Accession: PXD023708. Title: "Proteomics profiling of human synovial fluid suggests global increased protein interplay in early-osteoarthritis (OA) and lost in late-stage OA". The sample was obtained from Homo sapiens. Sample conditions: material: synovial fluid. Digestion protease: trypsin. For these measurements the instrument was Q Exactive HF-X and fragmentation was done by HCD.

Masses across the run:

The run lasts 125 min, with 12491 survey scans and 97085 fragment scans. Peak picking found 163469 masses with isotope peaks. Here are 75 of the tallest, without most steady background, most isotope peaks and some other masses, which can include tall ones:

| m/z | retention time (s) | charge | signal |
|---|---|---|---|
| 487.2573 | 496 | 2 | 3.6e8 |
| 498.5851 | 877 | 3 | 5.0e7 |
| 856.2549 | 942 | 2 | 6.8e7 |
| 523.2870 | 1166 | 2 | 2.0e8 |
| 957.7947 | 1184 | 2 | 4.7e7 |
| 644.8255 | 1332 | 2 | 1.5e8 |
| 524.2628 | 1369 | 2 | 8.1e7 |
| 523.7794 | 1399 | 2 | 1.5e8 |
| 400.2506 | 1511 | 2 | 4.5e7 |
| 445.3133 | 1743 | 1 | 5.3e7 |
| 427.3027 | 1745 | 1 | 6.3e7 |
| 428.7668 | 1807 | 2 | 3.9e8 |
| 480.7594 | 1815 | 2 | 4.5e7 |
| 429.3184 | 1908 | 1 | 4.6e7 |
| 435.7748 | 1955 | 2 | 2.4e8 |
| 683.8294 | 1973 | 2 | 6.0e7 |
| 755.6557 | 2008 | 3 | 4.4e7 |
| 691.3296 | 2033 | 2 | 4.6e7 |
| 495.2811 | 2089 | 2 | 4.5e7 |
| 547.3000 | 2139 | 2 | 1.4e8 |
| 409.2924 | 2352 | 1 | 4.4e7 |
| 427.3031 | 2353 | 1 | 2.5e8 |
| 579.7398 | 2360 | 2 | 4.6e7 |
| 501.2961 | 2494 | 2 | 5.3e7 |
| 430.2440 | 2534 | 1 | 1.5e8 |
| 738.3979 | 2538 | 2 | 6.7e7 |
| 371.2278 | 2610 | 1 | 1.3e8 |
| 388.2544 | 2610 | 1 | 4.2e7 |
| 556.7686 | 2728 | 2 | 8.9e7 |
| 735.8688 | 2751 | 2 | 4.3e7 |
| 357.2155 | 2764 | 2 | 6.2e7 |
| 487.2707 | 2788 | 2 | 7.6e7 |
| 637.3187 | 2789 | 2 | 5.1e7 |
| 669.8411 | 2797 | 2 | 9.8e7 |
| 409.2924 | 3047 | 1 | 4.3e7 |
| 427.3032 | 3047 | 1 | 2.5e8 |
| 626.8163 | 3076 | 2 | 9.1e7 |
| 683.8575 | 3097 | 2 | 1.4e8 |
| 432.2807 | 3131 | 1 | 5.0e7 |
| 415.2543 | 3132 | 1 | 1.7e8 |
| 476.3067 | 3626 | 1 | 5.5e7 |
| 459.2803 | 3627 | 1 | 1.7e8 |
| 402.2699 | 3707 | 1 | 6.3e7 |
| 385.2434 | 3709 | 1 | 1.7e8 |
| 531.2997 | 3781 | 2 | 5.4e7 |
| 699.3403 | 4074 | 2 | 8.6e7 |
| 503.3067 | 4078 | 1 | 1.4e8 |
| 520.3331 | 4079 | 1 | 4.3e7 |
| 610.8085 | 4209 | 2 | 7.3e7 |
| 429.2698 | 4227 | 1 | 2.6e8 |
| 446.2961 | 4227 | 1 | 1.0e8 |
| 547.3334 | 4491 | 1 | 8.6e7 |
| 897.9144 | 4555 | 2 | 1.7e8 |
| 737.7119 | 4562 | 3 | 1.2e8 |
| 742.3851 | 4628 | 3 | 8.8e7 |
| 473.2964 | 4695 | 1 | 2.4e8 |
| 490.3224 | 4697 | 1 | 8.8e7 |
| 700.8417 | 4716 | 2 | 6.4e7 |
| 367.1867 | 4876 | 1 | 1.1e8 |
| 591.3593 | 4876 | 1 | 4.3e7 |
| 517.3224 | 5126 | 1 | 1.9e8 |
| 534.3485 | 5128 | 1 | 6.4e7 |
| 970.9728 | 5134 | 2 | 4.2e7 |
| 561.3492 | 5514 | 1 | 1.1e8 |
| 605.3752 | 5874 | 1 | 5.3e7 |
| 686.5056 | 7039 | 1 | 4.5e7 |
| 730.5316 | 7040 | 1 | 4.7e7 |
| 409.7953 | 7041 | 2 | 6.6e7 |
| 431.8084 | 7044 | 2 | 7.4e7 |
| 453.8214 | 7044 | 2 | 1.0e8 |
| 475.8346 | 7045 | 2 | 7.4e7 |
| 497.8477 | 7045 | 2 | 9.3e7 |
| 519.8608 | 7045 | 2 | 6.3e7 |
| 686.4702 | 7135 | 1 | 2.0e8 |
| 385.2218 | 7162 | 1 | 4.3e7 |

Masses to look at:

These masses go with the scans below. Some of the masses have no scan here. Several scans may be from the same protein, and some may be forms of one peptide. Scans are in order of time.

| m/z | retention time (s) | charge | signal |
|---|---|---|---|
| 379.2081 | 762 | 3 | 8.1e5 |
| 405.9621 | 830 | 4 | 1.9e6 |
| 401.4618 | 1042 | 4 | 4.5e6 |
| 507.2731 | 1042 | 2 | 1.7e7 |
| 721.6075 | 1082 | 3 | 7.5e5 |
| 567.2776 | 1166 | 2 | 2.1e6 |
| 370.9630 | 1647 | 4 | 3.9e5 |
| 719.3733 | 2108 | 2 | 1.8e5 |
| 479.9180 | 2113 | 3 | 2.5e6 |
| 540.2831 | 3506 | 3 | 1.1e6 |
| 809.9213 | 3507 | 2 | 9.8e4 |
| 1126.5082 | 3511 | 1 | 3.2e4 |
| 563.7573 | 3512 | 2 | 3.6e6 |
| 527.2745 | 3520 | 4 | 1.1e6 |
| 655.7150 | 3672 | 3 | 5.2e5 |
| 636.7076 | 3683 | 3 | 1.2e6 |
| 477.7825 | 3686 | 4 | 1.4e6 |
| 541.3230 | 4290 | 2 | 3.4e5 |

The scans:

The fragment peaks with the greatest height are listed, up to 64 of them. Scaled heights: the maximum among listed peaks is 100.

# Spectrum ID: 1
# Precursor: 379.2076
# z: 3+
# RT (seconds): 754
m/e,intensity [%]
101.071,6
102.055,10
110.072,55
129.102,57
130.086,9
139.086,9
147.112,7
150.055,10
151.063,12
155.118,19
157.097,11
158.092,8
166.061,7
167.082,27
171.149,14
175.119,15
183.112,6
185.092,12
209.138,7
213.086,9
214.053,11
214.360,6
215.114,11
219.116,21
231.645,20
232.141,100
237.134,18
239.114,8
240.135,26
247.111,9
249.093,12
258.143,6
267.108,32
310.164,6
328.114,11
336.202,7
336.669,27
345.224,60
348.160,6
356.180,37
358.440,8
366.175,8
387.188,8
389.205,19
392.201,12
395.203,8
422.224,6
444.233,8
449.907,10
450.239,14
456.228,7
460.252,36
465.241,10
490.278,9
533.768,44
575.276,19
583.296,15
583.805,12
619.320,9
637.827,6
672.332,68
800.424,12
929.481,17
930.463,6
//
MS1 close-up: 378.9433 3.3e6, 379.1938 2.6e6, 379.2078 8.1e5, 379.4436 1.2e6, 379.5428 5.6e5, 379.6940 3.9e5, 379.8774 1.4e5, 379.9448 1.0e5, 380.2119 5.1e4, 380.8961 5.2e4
Peak annotations: 101.07 Imm-Q, 102.06 Imm-E, 110.07 Imm-H, 129.10 y1-H2O, 130.09 y1-NH3, 147.11 y1, 240.14 b2, 258.14 y2-H2O, 310.16 b5^2+, 387.19 y3-NH3, 392.20 y6^2+, 422.22 b7-NH3^2+, 490.28 b4, 619.32 b5
Top candidate: Q(-nh3)KLHELQEK
Conf.: outside chance, 35%

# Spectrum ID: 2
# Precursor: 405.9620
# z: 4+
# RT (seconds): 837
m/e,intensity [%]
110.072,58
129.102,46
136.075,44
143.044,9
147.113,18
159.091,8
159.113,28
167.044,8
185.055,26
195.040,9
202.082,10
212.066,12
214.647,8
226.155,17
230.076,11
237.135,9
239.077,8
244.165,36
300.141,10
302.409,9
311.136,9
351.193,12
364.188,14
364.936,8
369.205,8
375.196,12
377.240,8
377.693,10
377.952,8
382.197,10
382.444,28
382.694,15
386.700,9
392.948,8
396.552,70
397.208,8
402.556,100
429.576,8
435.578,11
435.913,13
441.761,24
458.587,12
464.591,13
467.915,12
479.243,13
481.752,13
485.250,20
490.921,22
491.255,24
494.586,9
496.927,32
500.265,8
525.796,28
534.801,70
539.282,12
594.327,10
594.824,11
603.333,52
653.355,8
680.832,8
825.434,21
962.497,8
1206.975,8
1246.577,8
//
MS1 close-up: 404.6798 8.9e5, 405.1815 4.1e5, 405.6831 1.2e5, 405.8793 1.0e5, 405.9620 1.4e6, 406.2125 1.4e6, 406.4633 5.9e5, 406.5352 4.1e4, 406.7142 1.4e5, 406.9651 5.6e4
Peak annotations: 110.07 Imm-H, 129.10 y1-H2O, 147.11 y1, 159.09 Imm-W, 202.08 a2, 212.07 b2-H2O, 226.16 y2-H2O, 230.08 b2, 237.14 int. VH, 244.17 y2, 377.24 y6^2+, 402.56 y9^3+, 435.58 y10^3+, 435.91 y10^3+ 13C, 441.76 y7^2+, 464.59 y11^3+, 525.80 y8-H2O^2+, 534.80 y8^2+, 594.33 y9-H2O^2+, 594.82 y9-H2O^2+ 13C, 603.33 y9^2+
Top candidate: DNSVHWERPQKPK
Conf.: secure, 99%

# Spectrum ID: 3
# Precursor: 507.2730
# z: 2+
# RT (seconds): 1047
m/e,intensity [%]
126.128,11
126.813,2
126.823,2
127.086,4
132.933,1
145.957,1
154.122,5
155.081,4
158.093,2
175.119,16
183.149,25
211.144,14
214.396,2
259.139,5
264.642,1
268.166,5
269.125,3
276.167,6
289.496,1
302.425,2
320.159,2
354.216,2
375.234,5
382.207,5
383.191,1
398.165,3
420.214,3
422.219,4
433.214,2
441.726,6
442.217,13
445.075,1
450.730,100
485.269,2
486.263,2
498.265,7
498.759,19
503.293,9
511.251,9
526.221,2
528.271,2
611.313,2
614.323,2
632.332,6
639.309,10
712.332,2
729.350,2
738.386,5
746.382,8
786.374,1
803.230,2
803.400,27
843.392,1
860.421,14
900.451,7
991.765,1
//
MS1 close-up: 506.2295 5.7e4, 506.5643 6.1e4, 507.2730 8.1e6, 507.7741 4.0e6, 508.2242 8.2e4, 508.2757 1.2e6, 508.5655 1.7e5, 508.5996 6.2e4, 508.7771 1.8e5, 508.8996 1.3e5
Peak annotations: nothing assigned
Top candidate: unknown

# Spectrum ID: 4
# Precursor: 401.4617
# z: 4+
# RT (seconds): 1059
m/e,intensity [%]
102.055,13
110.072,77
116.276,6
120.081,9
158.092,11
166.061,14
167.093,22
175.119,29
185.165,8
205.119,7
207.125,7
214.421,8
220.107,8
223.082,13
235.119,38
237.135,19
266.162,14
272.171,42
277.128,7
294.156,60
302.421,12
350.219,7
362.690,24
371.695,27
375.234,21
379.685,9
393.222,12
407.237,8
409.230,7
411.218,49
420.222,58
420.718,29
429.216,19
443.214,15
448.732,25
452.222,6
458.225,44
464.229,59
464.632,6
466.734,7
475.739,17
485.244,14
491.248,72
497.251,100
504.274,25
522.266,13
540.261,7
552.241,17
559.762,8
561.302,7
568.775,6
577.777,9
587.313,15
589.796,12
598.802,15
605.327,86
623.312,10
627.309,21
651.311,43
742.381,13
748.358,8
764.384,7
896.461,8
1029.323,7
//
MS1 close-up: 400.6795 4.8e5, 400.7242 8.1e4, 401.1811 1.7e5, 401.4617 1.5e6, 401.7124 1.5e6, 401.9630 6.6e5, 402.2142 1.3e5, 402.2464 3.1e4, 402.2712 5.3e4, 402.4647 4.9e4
Peak annotations: 102.06 Imm-E, 110.07 Imm-H, 158.09 y1-NH3, 175.12 y1, 185.17 a2, 207.13 int. PH-CO, 235.12 int. PH, 237.14 int. VH, 350.22 b3, 362.69 y6-H2O^2+, 371.70 y6^2+, 375.23 y3, 411.22 y7-H2O^2+, 420.22 y7^2+, 464.23 y11^3+, 497.25 y12^3+, 504.27 y4, 552.24 int. HVEE(cam), 568.78 y9-H2O^2+, 577.78 y9^2+, 587.31 y5-H2O, 605.33 y5, 627.31 y10^2+, 742.38 y6, 764.38 b6
Top candidate: LVHVEE(cam)PHTETVR
Conf.: uncertain, 45%
Runners-up: LVHVE(cam)EPHTETVR [outside chance, 20%]
Localization is not certain.

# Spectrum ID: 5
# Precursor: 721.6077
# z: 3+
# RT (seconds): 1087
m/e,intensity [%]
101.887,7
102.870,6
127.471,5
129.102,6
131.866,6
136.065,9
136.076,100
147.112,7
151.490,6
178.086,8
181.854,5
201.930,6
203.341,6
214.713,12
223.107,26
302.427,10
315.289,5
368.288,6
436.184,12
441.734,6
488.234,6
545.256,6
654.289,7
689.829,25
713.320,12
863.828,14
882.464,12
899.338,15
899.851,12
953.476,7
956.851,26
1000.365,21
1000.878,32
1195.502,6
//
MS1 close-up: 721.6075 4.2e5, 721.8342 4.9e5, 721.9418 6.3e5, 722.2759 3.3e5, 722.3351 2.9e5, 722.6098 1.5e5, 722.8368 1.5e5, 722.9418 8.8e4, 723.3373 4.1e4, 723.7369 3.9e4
Peak annotations: 129.10 y1-H2O, 136.08 Imm-Y, 147.11 y1, 223.11 a2, 436.18 y3, 654.29 y5, 863.83 y14^2+, 899.34 y15^2+, 956.85 y16^2+, 1000.37 y17^2+
Top candidate: YSDASDC(cam)H(cam)GEDSQAFC(cam)EK
Conf.: outside chance, 25%
Runners-up: YSDASDC(cam)HGE(cam)DSQAFC(cam)EK [outside chance, 5%]
Localization is not certain.

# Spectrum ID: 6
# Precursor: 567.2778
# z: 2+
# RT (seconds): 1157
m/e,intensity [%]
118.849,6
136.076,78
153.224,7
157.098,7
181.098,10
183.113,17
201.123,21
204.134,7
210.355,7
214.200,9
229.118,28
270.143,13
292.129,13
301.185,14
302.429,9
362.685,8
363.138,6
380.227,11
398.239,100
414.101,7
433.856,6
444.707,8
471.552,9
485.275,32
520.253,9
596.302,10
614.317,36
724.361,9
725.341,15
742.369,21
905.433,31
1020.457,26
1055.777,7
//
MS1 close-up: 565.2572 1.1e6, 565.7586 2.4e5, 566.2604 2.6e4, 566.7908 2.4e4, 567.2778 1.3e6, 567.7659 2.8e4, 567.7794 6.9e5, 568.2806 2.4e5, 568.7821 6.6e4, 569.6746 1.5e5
Peak annotations: 136.08 Imm-Y, 201.12 a2, 204.13 y2, 229.12 b2, 292.13 int. YQ, 301.19 y3, 362.69 y7-H2O^2+, 380.23 y4-H2O, 398.24 y4, 444.71 y8-NH3^2+, 485.28 y5, 596.30 y6-H2O, 614.32 y6, 724.36 y7-H2O, 725.34 y7-NH3, 742.37 y7, 905.43 y8, 1020.46 y9
Top candidate: LDYQESPPGK
Conf.: secure, 99%

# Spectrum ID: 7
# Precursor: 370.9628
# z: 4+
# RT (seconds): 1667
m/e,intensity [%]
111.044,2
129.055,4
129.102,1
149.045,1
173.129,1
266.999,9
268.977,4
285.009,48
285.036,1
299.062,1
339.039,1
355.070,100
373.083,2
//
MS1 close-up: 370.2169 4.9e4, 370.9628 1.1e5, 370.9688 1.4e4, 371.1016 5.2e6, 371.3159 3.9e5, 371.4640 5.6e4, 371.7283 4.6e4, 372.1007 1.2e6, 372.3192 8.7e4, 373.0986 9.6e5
Peak annotations: nothing assigned
Top candidate: KLYSLIGTTVIEGS
Conf.: uncertain, 60%

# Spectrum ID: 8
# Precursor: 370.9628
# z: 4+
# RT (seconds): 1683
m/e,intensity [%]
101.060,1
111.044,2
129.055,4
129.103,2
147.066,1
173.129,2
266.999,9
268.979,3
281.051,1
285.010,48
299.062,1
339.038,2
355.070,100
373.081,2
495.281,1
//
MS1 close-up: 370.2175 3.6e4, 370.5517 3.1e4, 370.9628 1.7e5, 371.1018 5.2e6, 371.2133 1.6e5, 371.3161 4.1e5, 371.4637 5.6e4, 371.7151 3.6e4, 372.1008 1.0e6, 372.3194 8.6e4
Peak annotations: nothing assigned
Top candidate: KLYSLIGTTVIEGS
Conf.: uncertain, 60%

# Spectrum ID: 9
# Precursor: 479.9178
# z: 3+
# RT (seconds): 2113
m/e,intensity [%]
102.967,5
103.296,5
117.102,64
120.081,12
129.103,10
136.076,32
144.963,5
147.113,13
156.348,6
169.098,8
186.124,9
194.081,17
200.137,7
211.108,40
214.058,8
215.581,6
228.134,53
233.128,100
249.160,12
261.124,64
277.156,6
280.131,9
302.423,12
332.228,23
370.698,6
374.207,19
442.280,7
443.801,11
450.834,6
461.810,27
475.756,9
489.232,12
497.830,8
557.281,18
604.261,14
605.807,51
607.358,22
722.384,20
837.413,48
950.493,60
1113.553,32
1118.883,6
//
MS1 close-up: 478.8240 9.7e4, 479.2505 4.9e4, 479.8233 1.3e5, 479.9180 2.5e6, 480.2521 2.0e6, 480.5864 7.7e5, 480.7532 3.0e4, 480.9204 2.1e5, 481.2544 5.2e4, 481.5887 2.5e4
Peak annotations: 120.08 Imm-F, 129.10 y1-H2O, 136.08 Imm-Y, 147.11 y1, 200.14 a2, 211.11 b2-NH3, 228.13 b2, 233.13 int. PY-CO, 249.16 int. YL-CO, 261.12 int. PY, 277.16 int. YL, 332.23 y2, 374.21 int. PYL, 442.28 y3-H2O, 475.76 y7^2+, 489.23 int. PYLD, 557.28 y8^2+, 604.26 int. PYLDD, 605.81 y9^2+, 607.36 y4, 722.38 y5, 837.41 y6, 950.49 y7, 1113.55 y8
Top candidate: VQPYLDDFQK(cam)K
Conf.: probable, 90%

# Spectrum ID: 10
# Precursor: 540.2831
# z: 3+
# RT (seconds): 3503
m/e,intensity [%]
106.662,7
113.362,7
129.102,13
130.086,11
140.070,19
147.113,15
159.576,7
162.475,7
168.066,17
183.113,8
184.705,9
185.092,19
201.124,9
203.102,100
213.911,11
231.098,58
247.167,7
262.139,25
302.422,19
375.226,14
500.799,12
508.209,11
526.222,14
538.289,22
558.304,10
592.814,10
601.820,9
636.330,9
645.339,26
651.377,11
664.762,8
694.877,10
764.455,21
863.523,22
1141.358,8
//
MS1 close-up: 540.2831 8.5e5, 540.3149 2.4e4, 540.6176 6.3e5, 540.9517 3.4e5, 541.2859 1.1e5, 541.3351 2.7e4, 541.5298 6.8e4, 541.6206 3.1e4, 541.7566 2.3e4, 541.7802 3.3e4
Peak annotations: 129.10 y1-H2O, 130.09 y1-NH3, 147.11 y1, 203.10 a2, 231.10 b2, 262.14 y2, 375.23 y3, 500.80 y8^2+, 538.29 y4, 558.30 y9^2+, 592.81 y10-H2O^2+, 601.82 y10^2+, 636.33 y11-H2O^2+, 645.34 y11^2+, 651.38 y5, 694.88 y12^2+, 764.46 y6, 863.52 y7
Top candidate: TEVSSN(deam)HVLIYLDK
Conf.: secure, 98%

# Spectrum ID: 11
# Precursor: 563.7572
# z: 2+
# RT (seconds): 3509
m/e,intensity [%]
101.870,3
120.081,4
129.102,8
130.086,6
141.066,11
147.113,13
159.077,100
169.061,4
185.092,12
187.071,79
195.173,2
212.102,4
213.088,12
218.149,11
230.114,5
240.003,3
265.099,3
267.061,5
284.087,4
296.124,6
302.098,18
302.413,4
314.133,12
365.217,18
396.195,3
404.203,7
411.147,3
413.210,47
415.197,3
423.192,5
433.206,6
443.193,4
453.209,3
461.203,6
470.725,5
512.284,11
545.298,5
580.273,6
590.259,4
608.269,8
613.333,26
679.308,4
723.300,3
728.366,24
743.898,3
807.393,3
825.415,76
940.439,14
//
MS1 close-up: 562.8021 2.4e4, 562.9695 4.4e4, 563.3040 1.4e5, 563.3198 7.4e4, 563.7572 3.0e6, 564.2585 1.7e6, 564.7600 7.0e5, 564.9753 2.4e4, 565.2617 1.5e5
Peak annotations: 120.08 Imm-F, 129.10 y1-H2O, 130.09 y1-NH3, 147.11 y1, 159.08 a2, 169.06 b2-H2O, 185.09 int. DP-CO, 187.07 b2, 213.09 int. DP, 218.15 y2, 284.09 b3-H2O, 296.12 int. PDT-H2O, 302.10 b3, 314.13 int. PDT, 365.22 y3, 404.20 y7-H2O^2+, 413.21 y7^2+, 461.20 int. PDTF, 470.73 y8^2+, 512.28 y4, 608.27 int. PDTFF, 613.33 y5, 679.31 int. PDTFFA, 728.37 y6, 807.39 y7-H2O, 825.42 y7, 940.44 y8
Top candidate: DADPDTFFAK
Conf.: secure, 99%

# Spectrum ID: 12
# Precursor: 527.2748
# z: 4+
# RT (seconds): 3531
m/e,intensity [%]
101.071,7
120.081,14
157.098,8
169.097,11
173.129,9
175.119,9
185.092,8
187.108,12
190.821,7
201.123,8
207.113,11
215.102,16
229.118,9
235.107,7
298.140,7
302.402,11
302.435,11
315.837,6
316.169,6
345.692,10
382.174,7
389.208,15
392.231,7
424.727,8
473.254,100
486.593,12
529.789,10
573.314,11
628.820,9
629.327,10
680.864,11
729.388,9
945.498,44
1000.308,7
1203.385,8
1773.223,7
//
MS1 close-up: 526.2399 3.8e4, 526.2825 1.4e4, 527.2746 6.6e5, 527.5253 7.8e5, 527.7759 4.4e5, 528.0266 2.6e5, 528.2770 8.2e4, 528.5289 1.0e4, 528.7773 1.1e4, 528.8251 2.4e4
Peak annotations: 101.07 Imm-Q, 120.08 Imm-F, 157.10 int. SP-CO, 169.10 int. PA, 173.13 int. LS-CO, 175.12 y1, 185.09 int. SP, 187.11 a2, 201.12 int. LS, 207.11 int. SF-CO, 215.10 b2, 229.12 int. DL, 235.11 int. SF, 315.84 y8^3+, 316.17 y8^3+ 13C, 345.69 y5^2+, 389.21 y6^2+, 424.73 y7^2+, 473.25 y8^2+, 486.59 y13^3+, 529.79 y9^2+, 573.31 y10^2+, 628.82 y11-NH3^2+, 680.86 y12^2+, 729.39 y13^2+, 945.50 y8
Top candidate: VDLSFSPSQSLPASH(cam)AHLR
Conf.: outside chance, 35%
Runners-up: VDLSFSPSQSLPASHAH(cam)LR [outside chance, 35%]
Localization is not certain.

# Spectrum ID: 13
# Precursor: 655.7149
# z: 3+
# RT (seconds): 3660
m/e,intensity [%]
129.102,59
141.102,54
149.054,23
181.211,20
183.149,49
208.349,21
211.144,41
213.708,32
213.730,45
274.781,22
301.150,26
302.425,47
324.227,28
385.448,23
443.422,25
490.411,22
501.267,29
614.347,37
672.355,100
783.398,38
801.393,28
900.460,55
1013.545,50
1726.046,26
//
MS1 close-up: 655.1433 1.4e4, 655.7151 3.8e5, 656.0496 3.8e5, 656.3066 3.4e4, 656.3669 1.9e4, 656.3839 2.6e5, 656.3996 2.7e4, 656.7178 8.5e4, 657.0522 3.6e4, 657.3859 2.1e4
Peak annotations: 129.10 y1-H2O, 183.15 int. PL-CO, 211.14 int. PL, 301.15 b2, 324.23 int. PLL, 501.27 b4, 614.35 b5, 672.36 y6, 801.39 y7, 900.46 y8, 1013.55 y9
Top candidate: K(cam)DTVIKPLLVEPEGLEK
Conf.: outside chance, 15%
Runners-up: KD(cam)TVIKPLLVEPEGLEK [outside chance, 15%]; (cam)-KDTVIKPLLVEPEGLEK [outside chance, 5%]
Localization is not certain.

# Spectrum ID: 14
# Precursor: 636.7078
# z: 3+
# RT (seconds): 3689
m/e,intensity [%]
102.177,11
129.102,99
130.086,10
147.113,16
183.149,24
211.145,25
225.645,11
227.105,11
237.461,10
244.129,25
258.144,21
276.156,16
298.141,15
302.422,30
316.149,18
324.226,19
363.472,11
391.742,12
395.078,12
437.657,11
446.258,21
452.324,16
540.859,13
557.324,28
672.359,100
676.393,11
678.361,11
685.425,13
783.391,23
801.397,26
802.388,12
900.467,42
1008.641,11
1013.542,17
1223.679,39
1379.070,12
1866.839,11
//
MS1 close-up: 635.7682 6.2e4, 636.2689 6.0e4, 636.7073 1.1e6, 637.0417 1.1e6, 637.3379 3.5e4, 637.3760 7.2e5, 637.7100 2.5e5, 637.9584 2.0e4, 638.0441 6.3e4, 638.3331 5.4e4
Peak annotations: 129.10 y1-H2O, 130.09 y1-NH3, 147.11 y1, 183.15 int. PL-CO, 211.15 int. PL, 227.11 b2-NH3, 244.13 b2, 258.14 y2-H2O, 276.16 y2, 298.14 int. DTV-H2O, 316.15 int. DTV, 324.23 int. PLL, 391.74 b7^2+, 446.26 y4, 452.32 int. IKPL, 557.32 b5, 672.36 y6, 676.39 y12^2+, 685.43 b6, 783.39 y7-H2O, 801.40 y7, 900.47 y8, 1008.64 b9, 1013.54 y9, 1223.68 y11
Top candidate: KDTVIKPLLVEPEGLEK
Conf.: secure, 99%

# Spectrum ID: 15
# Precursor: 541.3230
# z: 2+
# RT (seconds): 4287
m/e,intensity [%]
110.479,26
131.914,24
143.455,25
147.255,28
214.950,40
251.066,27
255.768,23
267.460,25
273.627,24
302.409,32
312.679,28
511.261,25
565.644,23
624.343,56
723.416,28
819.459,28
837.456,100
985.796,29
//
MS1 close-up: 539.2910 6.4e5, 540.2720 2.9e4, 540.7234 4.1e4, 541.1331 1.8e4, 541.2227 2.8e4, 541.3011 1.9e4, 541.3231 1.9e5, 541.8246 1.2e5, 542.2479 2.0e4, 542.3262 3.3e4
Peak annotations: 312.68 b5^2+, 511.26 b4, 624.34 b5, 723.42 b6, 837.46 b7
Top candidate: RPQELVNLL
Conf.: secure, 98%

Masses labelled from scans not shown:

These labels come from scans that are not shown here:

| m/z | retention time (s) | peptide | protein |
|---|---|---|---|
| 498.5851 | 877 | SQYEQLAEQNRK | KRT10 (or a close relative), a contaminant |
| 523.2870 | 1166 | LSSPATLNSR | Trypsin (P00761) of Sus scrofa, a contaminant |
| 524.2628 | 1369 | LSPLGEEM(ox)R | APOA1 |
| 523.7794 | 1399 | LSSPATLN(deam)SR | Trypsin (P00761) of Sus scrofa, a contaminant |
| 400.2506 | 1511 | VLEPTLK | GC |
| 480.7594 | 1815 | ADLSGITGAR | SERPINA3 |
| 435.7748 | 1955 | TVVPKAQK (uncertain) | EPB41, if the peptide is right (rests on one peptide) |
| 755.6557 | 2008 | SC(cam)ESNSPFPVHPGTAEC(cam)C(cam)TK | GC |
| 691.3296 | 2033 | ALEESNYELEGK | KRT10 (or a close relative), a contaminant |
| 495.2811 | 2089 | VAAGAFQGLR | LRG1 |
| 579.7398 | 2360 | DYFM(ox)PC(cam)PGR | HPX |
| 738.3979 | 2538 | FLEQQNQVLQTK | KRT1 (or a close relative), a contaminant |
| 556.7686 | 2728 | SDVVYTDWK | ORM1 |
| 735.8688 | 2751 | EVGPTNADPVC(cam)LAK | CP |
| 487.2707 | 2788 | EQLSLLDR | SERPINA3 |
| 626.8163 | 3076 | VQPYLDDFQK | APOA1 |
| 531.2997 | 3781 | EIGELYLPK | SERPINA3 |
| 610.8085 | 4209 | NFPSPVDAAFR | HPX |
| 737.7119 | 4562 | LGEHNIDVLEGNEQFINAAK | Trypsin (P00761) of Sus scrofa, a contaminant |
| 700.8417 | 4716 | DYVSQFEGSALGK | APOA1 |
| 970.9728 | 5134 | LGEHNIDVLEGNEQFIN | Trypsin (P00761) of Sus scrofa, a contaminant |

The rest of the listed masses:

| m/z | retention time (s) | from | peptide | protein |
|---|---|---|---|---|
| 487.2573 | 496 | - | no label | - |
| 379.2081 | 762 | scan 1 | Q(-nh3)KLHELQEK (only a guess) | APOA1, if the peptide is right |
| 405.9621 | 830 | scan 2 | DNSVHWERPQKPK | A2M |
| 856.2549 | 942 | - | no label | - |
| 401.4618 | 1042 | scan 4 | LVHVEE(cam)PHTETVR (only a guess) | A2M, if the peptide is right |
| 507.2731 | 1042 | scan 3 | no label | - |
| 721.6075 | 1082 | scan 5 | YSDASDC(cam)H(cam)GEDSQAFC(cam)EK (only a guess) | A2M, if the peptide is right |
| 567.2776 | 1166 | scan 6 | LDYQESPPGK | ITIH4 of Bos taurus, a contaminant |
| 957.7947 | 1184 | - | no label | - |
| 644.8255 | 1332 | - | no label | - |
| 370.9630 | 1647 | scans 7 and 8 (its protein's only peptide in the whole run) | KLYSLIGTTVIEGS (uncertain) | DDIT4L, if the peptide is right (rests on one peptide) |
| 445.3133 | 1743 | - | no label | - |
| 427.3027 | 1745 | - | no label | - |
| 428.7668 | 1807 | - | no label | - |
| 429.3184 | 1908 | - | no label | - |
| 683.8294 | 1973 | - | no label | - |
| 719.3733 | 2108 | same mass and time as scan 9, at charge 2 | VQPYLDDFQK(cam)K | APOA1 |
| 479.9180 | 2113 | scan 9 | VQPYLDDFQK(cam)K | APOA1 |
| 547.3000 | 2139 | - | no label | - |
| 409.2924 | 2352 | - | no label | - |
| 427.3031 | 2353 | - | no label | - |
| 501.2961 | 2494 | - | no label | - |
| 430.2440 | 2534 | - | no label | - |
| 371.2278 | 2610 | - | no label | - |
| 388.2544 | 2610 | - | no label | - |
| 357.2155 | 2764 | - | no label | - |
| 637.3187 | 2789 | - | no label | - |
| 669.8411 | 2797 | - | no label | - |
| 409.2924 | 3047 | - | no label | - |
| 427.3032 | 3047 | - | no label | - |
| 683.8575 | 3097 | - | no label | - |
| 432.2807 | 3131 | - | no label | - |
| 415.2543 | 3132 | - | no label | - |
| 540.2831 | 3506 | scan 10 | TEVSSN(deam)HVLIYLDK | A2M |
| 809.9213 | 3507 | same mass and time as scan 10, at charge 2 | TEVSSN(deam)HVLIYLDK | A2M |
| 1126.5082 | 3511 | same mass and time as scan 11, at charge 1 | DADPDTFFAK | AFM |
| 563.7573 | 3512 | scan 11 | DADPDTFFAK | AFM |
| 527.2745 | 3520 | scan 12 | VDLSFSPSQSLPASH(cam)AHLR (only a guess) | A2M, if the peptide is right |
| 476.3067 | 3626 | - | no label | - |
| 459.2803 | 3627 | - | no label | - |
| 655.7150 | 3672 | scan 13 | K(cam)DTVIKPLLVEPEGLEK (only a guess) | A2M, if the peptide is right |
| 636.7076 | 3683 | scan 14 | KDTVIKPLLVEPEGLEK | A2M |
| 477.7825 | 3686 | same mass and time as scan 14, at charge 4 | KDTVIKPLLVEPEGLEK | A2M |
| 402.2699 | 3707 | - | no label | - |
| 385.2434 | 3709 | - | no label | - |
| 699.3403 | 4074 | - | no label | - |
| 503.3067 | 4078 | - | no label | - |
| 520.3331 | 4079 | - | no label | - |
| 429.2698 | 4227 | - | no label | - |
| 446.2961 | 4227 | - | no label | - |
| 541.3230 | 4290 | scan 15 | RPQELVNLL | ITIH4 of Bos taurus, a contaminant |
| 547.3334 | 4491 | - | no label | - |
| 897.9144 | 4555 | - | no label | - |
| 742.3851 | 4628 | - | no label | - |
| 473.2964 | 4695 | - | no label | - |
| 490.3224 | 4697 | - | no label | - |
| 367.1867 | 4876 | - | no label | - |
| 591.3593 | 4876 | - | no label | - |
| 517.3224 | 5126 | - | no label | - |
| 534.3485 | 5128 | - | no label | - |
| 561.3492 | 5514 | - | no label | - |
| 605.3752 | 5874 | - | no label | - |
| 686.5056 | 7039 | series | likely a PEG-type polymer or detergent, one of a series with steps of C2H4O | - |
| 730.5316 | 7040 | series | likely a PEG-type polymer or detergent, one of a series with steps of C2H4O | - |
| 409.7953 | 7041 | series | likely a PEG-type polymer or detergent, one of a series with steps of C2H4O | - |
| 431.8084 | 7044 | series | likely a PEG-type polymer or detergent, one of a series with steps of C2H4O | - |
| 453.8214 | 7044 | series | likely a PEG-type polymer or detergent, one of a series with steps of C2H4O | - |
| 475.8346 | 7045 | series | likely a PEG-type polymer or detergent, one of a series with steps of C2H4O | - |
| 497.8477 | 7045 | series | likely a PEG-type polymer or detergent, one of a series with steps of C2H4O | - |
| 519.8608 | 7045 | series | likely a PEG-type polymer or detergent, one of a series with steps of C2H4O | - |
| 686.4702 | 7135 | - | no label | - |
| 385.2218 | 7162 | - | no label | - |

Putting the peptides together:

- Scans 2, 10 and 14: 3 peptides of Alpha-2-macroglobulin (A2M, P01023). These scans cover residues 896-912, 1178-1190 and 1408-1421 of its 1474 residues. Scans 4, 5, 12 and 13 may belong here too.
- Scans 6 and 15: 2 peptides of Inter-alpha-trypsin inhibitor heavy chain H4 (ITIH4, Q3T052, Bos taurus), a common contaminant. These scans cover residues 738-746 and 898-907 of its 916 residues.